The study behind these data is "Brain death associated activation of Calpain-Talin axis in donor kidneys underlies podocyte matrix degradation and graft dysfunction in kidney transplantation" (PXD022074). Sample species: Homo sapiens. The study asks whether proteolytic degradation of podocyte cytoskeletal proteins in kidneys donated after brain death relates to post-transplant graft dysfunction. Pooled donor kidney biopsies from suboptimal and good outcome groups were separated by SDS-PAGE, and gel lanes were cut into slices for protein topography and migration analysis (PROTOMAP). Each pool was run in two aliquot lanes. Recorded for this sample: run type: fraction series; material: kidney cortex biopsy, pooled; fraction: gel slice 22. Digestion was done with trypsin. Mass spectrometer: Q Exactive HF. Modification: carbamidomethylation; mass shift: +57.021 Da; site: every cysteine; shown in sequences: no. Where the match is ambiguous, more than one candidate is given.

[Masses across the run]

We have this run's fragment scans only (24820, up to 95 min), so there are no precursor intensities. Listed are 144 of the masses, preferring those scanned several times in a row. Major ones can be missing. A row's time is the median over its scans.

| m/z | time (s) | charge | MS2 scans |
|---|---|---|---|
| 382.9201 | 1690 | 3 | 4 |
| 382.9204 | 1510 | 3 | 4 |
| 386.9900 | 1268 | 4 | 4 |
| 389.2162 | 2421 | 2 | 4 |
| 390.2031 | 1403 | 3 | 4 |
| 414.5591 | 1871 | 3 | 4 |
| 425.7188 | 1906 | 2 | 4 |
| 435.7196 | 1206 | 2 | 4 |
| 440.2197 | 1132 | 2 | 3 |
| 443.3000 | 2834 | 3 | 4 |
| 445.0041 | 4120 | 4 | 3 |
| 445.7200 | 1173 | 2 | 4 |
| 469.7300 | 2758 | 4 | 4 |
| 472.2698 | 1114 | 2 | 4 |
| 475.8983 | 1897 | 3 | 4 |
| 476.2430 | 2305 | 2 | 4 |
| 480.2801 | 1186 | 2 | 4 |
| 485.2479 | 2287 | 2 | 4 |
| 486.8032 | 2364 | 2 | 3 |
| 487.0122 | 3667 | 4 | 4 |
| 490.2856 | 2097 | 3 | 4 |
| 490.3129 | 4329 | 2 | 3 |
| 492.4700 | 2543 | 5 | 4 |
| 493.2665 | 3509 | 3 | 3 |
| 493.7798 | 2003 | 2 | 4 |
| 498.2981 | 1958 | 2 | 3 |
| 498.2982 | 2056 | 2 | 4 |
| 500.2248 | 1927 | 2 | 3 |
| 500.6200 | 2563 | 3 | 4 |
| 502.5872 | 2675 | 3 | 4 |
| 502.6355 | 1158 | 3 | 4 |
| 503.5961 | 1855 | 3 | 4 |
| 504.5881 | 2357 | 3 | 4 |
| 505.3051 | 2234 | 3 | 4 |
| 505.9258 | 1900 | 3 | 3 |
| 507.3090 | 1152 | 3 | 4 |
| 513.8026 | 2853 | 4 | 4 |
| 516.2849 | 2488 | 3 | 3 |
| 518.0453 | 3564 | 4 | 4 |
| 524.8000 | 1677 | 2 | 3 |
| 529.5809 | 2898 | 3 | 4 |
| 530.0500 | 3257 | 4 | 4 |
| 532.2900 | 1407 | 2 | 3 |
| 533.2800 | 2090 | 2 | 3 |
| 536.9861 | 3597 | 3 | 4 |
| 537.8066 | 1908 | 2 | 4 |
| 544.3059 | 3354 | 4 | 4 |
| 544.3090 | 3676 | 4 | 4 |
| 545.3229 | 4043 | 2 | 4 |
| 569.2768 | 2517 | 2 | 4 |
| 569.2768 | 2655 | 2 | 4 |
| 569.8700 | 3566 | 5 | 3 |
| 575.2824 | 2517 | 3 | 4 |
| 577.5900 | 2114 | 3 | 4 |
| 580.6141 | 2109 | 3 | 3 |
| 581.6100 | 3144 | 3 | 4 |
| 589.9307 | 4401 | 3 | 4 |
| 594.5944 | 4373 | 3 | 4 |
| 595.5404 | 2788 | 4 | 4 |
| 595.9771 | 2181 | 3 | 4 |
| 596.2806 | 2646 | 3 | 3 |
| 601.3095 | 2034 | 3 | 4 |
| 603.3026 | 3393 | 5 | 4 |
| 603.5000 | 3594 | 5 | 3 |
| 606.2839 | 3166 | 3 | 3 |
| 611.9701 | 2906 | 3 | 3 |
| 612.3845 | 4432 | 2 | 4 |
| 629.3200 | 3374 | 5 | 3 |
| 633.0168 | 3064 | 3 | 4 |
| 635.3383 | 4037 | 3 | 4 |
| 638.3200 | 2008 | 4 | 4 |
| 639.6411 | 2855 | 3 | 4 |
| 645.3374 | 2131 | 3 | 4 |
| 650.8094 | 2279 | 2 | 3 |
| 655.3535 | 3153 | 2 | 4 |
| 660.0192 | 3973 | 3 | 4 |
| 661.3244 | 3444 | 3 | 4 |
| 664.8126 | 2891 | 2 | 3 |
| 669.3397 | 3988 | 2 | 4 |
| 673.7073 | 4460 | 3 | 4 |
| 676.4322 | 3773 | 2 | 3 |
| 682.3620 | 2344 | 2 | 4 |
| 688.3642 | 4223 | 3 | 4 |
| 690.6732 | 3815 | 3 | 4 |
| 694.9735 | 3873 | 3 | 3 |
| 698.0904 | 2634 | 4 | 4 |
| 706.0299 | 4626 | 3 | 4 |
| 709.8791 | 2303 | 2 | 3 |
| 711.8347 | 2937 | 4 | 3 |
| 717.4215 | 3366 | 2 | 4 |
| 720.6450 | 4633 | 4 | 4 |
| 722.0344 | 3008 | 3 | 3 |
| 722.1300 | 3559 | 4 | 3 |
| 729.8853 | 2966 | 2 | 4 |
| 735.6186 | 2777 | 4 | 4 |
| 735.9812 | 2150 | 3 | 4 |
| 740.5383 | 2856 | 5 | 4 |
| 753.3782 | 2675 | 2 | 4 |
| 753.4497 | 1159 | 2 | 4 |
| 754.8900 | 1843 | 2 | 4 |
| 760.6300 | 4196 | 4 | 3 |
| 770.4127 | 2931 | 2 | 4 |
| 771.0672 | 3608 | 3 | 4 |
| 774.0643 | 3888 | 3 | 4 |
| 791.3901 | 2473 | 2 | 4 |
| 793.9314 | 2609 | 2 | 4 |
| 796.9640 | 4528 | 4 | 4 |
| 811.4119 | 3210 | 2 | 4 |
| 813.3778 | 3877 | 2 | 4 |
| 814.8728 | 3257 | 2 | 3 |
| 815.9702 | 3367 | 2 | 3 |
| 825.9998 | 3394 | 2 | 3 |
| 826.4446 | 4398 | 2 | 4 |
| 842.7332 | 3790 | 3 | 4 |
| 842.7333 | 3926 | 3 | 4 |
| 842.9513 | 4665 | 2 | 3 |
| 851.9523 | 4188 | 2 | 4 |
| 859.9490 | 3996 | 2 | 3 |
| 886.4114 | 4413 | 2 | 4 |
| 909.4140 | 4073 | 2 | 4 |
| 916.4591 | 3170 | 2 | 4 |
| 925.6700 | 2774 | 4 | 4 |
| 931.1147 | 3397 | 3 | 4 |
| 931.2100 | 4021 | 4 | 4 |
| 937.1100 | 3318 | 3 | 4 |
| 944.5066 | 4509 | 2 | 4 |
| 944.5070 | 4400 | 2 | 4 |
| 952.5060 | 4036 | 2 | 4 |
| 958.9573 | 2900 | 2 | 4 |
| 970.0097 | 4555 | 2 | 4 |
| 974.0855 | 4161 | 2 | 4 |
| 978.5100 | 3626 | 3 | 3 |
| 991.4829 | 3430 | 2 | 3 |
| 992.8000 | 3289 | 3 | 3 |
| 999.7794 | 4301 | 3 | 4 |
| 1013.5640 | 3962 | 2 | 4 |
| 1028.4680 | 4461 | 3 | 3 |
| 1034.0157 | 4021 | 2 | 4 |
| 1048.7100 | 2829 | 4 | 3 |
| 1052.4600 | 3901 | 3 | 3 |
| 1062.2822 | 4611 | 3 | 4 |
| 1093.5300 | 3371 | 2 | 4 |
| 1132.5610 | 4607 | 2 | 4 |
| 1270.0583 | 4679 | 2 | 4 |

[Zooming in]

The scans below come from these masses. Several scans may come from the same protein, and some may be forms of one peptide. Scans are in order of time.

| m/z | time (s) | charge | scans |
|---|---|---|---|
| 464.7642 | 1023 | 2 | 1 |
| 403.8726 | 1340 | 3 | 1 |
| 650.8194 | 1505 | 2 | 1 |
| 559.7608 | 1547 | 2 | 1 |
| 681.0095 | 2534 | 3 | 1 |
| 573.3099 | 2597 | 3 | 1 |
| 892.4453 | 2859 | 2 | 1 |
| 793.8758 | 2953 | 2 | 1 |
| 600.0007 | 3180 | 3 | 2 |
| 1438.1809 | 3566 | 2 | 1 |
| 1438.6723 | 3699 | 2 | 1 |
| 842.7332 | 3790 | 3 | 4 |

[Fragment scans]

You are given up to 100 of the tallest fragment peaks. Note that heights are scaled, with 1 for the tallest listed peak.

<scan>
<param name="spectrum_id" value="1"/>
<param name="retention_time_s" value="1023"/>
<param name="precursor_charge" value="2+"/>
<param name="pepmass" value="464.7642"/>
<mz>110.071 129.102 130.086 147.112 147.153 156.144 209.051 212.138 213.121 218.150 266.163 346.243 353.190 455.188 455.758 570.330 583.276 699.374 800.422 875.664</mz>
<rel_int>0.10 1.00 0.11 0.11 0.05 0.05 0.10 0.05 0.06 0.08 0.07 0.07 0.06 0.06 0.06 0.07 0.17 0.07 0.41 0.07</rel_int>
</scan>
What each peak is: 147.112 y1 +K, 218.150 y2 +A, 346.243 y3 +K, 570.330 y5 +SH, 699.374 y6 +E, 800.422 y7 +T, 583.276 b5, 129.102 y1-H2O, 130.086 y1-NH3, 212.138 b2-H2O, 213.121 b2-NH3, 455.758 p-H2O 2+, 353.190 internal-SHK, 455.188 internal-TESH, 110.071 H immonium
ID: KTESHKAK
Match confidence: firm
Protein: Histone H2A type 2-C (H2AC20, Q16777)

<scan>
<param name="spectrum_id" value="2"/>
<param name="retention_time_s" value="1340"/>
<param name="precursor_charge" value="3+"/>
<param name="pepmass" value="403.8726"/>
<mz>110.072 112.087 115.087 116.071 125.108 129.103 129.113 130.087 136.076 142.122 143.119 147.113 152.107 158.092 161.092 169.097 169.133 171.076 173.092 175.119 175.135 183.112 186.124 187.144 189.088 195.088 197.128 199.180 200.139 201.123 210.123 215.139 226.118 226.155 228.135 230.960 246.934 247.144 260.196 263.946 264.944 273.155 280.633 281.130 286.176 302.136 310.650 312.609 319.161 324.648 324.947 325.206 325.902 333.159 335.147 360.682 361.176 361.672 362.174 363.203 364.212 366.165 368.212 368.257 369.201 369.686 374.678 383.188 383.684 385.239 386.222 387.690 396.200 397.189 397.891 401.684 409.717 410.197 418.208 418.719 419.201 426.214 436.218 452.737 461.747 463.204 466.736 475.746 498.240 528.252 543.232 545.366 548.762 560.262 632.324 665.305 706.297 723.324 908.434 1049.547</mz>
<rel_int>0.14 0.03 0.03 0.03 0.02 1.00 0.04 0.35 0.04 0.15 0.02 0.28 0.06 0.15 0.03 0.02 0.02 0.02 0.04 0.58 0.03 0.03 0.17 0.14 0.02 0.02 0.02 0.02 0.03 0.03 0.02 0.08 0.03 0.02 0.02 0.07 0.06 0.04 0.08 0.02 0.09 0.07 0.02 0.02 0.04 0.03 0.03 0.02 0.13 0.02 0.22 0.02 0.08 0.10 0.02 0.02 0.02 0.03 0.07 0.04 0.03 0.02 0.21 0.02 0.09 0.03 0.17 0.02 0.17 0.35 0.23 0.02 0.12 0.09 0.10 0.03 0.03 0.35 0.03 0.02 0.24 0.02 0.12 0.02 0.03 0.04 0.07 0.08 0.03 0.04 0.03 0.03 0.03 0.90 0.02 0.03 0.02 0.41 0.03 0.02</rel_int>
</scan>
What each peak is: 175.119 y1 +R, 335.147 y2 +C, 463.204 y3 +Q, 560.262 y4 +P, 280.633 y4 2+, 723.324 y5 +Y, 426.214 y6 2+ +K, 908.434 y7 +G, 498.240 y8 2+ +S, 548.762 y9 2+ +T, 215.139 b2 +LT, 158.092 y1-NH3, 543.232 y4-NH3, 706.297 y5-NH3, 197.128 b2-H2O, 187.144 a2, 273.155 internal-SGK, 436.218 internal-SGKY, 112.087 R-NH3 immonium, 129.113 R immonium, 136.076 Y immonium
ID: LTSGKYPQCR
Match confidence: firm
Protein: Ribonuclease K6 (RNASE6, Q93091)

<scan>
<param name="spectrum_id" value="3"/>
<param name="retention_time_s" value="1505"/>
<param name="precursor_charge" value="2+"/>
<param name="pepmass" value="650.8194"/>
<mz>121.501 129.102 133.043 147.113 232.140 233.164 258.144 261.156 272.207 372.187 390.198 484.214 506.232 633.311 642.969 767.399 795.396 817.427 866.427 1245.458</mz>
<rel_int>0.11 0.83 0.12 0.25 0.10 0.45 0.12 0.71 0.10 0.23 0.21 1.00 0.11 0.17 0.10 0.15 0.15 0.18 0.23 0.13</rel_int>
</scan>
What each peak is: 147.113 y1 +K, 506.232 y4 +ACQ, 817.427 y7 +PTI, 484.214 b4, 795.396 b7 +PTI, 866.427 b8 +A, 129.102 y1-H2O, 258.144 y2-NH3, 767.399 a7, 133.043 C(cam) immonium
ID: (+26.02)-RGEDPTIACQK
Match confidence: speculative
Protein: N(4)-(beta-N-acetylglucosaminyl)-L-asparaginase (AGA, P20933), if the peptide is right

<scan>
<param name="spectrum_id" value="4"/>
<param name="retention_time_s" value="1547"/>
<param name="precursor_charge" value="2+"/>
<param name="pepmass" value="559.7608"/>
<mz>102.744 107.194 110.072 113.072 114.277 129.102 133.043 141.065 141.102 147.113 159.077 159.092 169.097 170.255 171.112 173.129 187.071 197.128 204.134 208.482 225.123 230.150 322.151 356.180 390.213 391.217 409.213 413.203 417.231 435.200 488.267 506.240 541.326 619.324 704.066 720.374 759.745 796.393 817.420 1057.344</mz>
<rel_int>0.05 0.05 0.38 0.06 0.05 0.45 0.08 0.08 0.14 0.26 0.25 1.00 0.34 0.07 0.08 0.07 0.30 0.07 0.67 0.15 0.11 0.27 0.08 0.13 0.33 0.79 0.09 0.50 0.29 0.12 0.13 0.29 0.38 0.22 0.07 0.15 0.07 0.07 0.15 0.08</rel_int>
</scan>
What each peak is: 147.113 y1 +K, 435.200 y3 +CQ, 506.240 y4 +A, 619.324 y5 +I, 720.374 y6 +T, 817.420 y7 +P, 409.213 y7 2+, 187.071 b2 +GE, 129.102 y1-H2O, 159.077 a2, 133.043 C(cam) immonium
ID: GEDPTIACQK
Match confidence: firm
Protein: N(4)-(beta-N-acetylglucosaminyl)-L-asparaginase (AGA, P20933)

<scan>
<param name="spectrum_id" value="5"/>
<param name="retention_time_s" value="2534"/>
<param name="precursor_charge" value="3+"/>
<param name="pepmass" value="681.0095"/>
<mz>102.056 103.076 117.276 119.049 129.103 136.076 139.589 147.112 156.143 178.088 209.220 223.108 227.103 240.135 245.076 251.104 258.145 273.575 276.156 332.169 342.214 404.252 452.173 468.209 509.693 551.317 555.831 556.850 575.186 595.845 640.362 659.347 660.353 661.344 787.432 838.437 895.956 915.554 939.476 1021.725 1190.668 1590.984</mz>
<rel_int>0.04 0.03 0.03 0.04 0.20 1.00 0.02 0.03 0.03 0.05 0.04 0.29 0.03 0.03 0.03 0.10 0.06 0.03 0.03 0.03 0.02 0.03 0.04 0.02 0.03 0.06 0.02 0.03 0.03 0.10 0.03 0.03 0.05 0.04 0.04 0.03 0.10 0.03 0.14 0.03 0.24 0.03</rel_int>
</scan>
What each peak is: 147.112 y1 +K, 276.156 y2 +E, 404.252 y3 +K, 551.317 y4 +F, 1190.668 y10, 595.845 y10 2+, 838.437 y14 2+, 895.956 y15 2+ +D, 939.476 y16 2+ +S, 251.104 b2 +YS, 129.103 y1-H2O, 258.145 y2-H2O, 223.108 a2, 227.103 internal-PE, 245.076 internal-DE, 640.362 internal-PEKLTA, 102.056 E immonium, 136.076 Y immonium
ID: YSDEENLPEKLTAFKEK
Match confidence: firm
Protein: Allograft inflammatory factor 1-like (AIF1L, Q9BQI0)

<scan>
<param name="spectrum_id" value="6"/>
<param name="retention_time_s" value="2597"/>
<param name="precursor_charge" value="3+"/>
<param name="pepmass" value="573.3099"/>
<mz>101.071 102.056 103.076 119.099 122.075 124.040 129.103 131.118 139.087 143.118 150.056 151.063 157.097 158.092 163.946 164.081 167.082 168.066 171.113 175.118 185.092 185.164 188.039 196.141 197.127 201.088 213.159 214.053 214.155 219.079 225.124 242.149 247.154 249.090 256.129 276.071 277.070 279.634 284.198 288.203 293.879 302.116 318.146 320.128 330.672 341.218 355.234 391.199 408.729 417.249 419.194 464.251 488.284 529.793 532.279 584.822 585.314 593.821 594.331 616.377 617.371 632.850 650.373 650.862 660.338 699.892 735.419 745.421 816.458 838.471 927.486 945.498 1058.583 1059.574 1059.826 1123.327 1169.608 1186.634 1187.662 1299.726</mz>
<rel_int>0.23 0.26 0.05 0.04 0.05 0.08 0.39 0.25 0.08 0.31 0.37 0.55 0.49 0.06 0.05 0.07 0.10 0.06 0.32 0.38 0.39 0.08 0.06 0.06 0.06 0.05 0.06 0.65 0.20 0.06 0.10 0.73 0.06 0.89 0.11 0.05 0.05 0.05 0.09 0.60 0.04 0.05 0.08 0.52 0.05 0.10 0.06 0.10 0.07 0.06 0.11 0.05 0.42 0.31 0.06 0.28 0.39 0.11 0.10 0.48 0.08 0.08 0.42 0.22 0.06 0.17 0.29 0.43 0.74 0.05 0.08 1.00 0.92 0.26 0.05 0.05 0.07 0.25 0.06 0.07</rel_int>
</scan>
What each peak is: 175.118 y1 +R, 288.203 y2 +L, 417.249 y3 +E, 488.284 y4 +A, 616.377 y5 +K, 745.421 y6 +E, 816.458 y7 +A, 408.729 y7 2+, 945.498 y8 +E, 1058.583 y9 +I, 529.793 y9 2+, 1186.634 y10 +Q, 593.821 y10 2+, 1299.726 y11 +L, 650.373 y11 2+, 699.892 y12 2+ +V, 735.419 y13 2+ +A, 249.090 b2 +TM(+15.99), 320.128 b3 +A, 419.194 b4 +V, 532.279 b5 +L, 660.338 b6 +Q, 158.092 y1-NH3, 927.486 y8-H2O, 464.251 y8-H2O 2+, 1169.608 y10-NH3, 584.822 y10-H2O 2+, 585.314 y10-NH3 2+, 185.092 b2-CH4SO, 256.129 b3-CH4SO, 302.116 b3-H2O, 838.471 b8-CH4SO, 391.199 a4, 143.118 internal-AV-CO, 171.113 internal-AV, 185.164 internal-VL-CO, 201.088 internal-EA, 213.159 internal-VL, 214.155 internal-LQ-CO, 219.079 internal-M(+15.99)A, 242.149 internal-LQ, 284.198 internal-AVL, 318.146 internal-M(+15.99)AV, 341.218 internal-VLQ, 355.234 internal-LQI, 101.071 Q immonium, 102.056 E immonium
ID: TM(+15.99)AVLQIEAEKAELR
Match confidence: firm
Protein: NADH dehydrogenase [ubiquinone] 1 beta subcomplex subunit 5, mitochondrial (NDUFB5, O43674)

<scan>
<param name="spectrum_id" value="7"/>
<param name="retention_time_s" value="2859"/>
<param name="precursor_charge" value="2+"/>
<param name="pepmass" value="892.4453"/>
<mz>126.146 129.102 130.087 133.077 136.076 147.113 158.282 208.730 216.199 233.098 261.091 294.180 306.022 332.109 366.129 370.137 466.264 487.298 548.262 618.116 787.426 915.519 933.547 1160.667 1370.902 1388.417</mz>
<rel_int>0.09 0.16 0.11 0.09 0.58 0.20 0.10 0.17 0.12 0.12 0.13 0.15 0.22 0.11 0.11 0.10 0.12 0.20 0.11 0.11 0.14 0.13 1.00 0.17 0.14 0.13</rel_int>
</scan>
Relative to scan 5, this peptide measures about 257.13 Da lighter. The peaks in common include scan 5's y1. Moved by the same mass: that scan's y4 to 294.180 (y2 here), y10 to 933.547 (y8 here).
What each peak is: 147.113 y1 +K, 294.180 y2 +F, 466.264 y4 +TA, 933.547 y8, 1160.667 y10 +NL, 366.129 b3 +YSD, 129.102 y1-H2O, 130.087 y1-NH3, 915.519 y8-H2O, 332.109 internal-SDE, 136.076 Y immonium
ID: YSDEENLPEKLTAFK
Match confidence: good
Protein: Allograft inflammatory factor 1-like (AIF1L, Q9BQI0)

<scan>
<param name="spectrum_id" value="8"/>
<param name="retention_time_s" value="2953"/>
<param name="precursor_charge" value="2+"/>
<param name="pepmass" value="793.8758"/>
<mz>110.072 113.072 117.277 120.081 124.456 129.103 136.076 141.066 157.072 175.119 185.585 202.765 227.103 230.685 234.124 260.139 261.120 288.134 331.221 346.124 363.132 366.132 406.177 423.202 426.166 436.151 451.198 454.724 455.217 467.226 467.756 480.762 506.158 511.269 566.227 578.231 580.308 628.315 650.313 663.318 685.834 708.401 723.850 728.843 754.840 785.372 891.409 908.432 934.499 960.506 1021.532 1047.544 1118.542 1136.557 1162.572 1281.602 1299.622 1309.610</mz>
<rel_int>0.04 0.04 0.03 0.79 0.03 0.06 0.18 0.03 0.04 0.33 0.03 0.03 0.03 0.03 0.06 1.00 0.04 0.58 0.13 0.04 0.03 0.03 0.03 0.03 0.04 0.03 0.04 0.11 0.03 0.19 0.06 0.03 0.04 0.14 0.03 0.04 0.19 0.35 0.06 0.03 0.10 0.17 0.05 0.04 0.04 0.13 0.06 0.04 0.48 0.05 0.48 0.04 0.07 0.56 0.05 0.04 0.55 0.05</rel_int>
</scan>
What each peak is: 175.119 y1 +R, 467.226 y3 +YE, 580.308 y4 +I, 708.401 y5 +K, 934.499 y7 +PE, 467.756 y7 2+, 1021.532 y8 +S, 511.269 y8 2+, 1136.557 y9 +D, 1299.622 y10 +Y, 650.313 y10 2+, 723.850 y11 2+ +F, 141.066 b1 +(+26.02)-N, 288.134 b2 +F, 451.198 b3 +Y, 566.227 b4 +D, 1118.542 y9-H2O, 1281.602 y10-H2O, 113.072 a1, 260.139 a2, 423.202 a3, 785.372 p-NH3 2+, 227.103 internal-PE, 366.132 internal-YDS, 426.166 internal-FYD, 120.081 F immonium, 136.076 Y immonium
ID: (+26.02)-NFYDSPEKIYER
Match confidence: good
Protein: NADH dehydrogenase [ubiquinone] 1 beta subcomplex subunit 5, mitochondrial (NDUFB5, O43674)

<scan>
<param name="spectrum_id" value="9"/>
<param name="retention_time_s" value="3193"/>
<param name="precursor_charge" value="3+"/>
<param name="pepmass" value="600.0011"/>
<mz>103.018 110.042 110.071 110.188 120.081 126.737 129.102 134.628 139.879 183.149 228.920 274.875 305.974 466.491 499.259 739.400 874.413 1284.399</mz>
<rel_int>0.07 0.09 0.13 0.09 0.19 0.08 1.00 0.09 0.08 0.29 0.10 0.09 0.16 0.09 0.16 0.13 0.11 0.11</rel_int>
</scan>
What each peak is: 129.102 b2 2+ +KK, 110.071 H immonium
ID: KKEVHVLCLGLDNSGK selected as M+1
Match confidence: tentative
Protein: ADP-ribosylation factor-like protein 6 (ARL6, Q9H0F7), if the peptide is right

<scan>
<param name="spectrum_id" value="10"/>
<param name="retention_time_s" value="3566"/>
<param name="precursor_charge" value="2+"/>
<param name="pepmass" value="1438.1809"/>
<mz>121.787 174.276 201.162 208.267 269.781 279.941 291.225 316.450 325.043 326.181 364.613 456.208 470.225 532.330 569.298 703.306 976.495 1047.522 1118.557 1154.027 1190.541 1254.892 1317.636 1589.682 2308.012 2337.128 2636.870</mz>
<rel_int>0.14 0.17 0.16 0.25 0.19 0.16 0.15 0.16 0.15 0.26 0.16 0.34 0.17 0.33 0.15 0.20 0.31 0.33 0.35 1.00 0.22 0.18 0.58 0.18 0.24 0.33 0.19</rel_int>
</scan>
What each peak is: 532.330 y4, 976.495 y9, 1047.522 y10 +A, 1118.557 y11 +A, 1317.636 y14 +GAA, 1154.027 y25 2+, 456.208 b5, 569.298 b6 +I
ID: VGDSPIPGAGAYADDTAGAAAATGNGDILMR
Match confidence: tentative
Protein: N(4)-(beta-N-acetylglucosaminyl)-L-asparaginase (AGA, P20933), if the peptide is right

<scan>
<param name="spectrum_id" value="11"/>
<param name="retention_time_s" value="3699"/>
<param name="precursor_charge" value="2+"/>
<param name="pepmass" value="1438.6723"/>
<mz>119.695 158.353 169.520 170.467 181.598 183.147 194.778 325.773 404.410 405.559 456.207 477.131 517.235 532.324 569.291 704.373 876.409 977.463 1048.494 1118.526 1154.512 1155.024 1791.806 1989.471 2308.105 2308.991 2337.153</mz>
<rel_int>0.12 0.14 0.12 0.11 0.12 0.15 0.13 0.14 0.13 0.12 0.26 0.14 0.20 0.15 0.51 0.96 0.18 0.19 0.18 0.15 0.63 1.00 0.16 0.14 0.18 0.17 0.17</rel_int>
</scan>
What each peak is: 532.324 y4, 704.373 y6 +GD, 876.409 y8 +GN(+0.98), 977.463 y9 +T, 1048.494 y10 +A, 1791.806 y19, 1154.512 y25 2+, 456.207 b5, 569.291 b6 +I, 517.235 internal-PGAGAY, 1155.024 y25 2+ isotope
ID: VGDSPIPGAGAYADDTAGAAAATGN(+0.98)GDILMR
Match confidence: good
Protein: N(4)-(beta-N-acetylglucosaminyl)-L-asparaginase (AGA, P20933)

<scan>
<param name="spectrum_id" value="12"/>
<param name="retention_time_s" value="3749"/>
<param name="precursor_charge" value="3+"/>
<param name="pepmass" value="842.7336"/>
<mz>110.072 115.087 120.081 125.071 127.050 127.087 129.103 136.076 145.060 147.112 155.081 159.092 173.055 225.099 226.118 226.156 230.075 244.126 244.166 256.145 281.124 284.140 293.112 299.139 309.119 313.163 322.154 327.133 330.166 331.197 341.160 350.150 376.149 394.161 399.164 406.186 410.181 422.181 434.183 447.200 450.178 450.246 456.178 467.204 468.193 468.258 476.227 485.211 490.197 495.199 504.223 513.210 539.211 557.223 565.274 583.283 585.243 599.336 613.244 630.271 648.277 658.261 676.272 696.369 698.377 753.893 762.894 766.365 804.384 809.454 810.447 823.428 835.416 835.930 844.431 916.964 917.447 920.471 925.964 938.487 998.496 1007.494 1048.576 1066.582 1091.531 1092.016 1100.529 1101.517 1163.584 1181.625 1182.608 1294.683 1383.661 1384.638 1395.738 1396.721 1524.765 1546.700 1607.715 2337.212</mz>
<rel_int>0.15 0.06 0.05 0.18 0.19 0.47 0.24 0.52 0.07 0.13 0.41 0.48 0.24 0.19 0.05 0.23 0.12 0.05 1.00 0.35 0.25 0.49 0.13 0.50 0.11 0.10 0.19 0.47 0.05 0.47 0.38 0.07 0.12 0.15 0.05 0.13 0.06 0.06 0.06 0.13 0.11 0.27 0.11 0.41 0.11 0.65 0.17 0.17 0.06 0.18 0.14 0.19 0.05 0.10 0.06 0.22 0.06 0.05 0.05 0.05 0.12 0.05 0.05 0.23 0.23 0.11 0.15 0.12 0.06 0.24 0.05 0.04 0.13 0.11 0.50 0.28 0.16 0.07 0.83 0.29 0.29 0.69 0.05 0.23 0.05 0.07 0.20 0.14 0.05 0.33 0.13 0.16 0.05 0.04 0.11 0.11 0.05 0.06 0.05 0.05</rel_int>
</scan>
What each peak is: 147.112 y1 +K, 244.166 y2 +P, 331.197 y3 +S, 468.258 y4 +H, 583.283 y5 +D, 696.369 y6 +I, 809.454 y7 +L, 938.487 y8 +E, 1066.582 y9 +K, 1181.625 y10 +D, 1294.683 y11 +I, 1395.738 y12 +T, 698.377 y12 2+, 1524.765 y13 +E, 762.894 y13 2+, 844.431 y14 2+ +Y, 925.964 y15 2+ +Y, 1007.494 y16 2+ +Y, 1100.529 y17 2+ +W, 173.055 b2 +GD, 230.075 b3 +G, 327.133 b4 +P, 513.210 b5 +W, 676.272 b6 +Y, 129.103 y1-H2O, 226.156 y2-H2O, 450.246 y4-H2O, 226.118 y4-NH3 2+, 565.274 y5-H2O, 920.471 y8-H2O, 1048.576 y9-H2O, 1163.584 y10-H2O, 753.893 y13-H2O 2+, 835.416 y14-H2O 2+, 835.930 y14-NH3 2+, 916.964 y15-H2O 2+, 917.447 y15-NH3 2+, 998.496 y16-H2O 2+, 1091.531 y17-H2O 2+, 1092.016 y17-NH3 2+, 309.119 b4-H2O, 495.199 b5-H2O, 658.261 b6-H2O, 145.060 a2, 485.211 a5, 648.277 a6, 127.087 internal-GP-CO, 155.081 internal-GP, 225.099 internal-HS, 256.145 internal-PW-CO, 284.140 internal-PW, 293.112 internal-YE, 322.154 internal-WY-CO, 330.166 internal-TID, 341.160 internal-GPW, 350.150 internal-WY, 376.149 internal-YET-H2O, 394.161 internal-YET, 447.200 internal-PWY, 456.178 internal-YYE, 490.197 internal-YYY, 504.223 internal-GPWY, 557.223 internal-YYET, 110.072 H immonium, 136.076 Y immonium, 159.092 W immonium
ID: GDGPWYYYETIDKELIDHSPK
Match confidence: firm
Protein: NADH dehydrogenase [ubiquinone] 1 beta subcomplex subunit 5, mitochondrial (NDUFB5, O43674)

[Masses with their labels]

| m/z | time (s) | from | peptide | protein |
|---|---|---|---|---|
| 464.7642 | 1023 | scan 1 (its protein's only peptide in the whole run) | KTESHKAK | H2AC20 (rests on one peptide) |
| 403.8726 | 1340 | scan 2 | LTSGKYPQCR | RNASE6 |
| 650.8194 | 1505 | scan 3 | (+26.02)-RGEDPTIACQK (only a guess) | AGA, if the peptide is right |
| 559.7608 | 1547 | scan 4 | GEDPTIACQK | AGA |
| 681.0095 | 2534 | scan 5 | YSDEENLPEKLTAFKEK | AIF1L |
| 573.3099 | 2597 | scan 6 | TM(+15.99)AVLQIEAEKAELR | NDUFB5 |
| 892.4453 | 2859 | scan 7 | YSDEENLPEKLTAFK | AIF1L |
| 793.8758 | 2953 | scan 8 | (+26.02)-NFYDSPEKIYER | NDUFB5 |
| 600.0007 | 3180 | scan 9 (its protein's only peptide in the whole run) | KKEVHVLCLGLDNSGK selected as M+1 (only a guess) | ARL6, if the peptide is right (rests on one peptide) |
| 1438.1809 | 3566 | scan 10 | VGDSPIPGAGAYADDTAGAAAATGNGDILMR (uncertain) | AGA, if the peptide is right |
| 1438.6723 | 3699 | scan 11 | VGDSPIPGAGAYADDTAGAAAATGN(+0.98)GDILMR | AGA |
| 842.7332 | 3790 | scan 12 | GDGPWYYYETIDKELIDHSPK | NDUFB5 |

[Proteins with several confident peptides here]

- Scans 4 and 11: 2 peptides of N(4)-(beta-N-acetylglucosaminyl)-L-asparaginase (AGA, P20933). These scans cover residues 235-265 and 279-288 of its 346 residues. Scans 3 and 10 may belong here too.
- Scans 5 and 7: 2 peptides of Allograft inflammatory factor 1-like (AIF1L, Q9BQI0). These scans cover residues 39-55 of its 150 residues.
- Scans 6, 8 and 12: 3 peptides of NADH dehydrogenase [ubiquinone] 1 beta subcomplex subunit 5, mitochondrial (NDUFB5, O43674). These scans cover residues 124-150 and 164-184 of its 189 residues.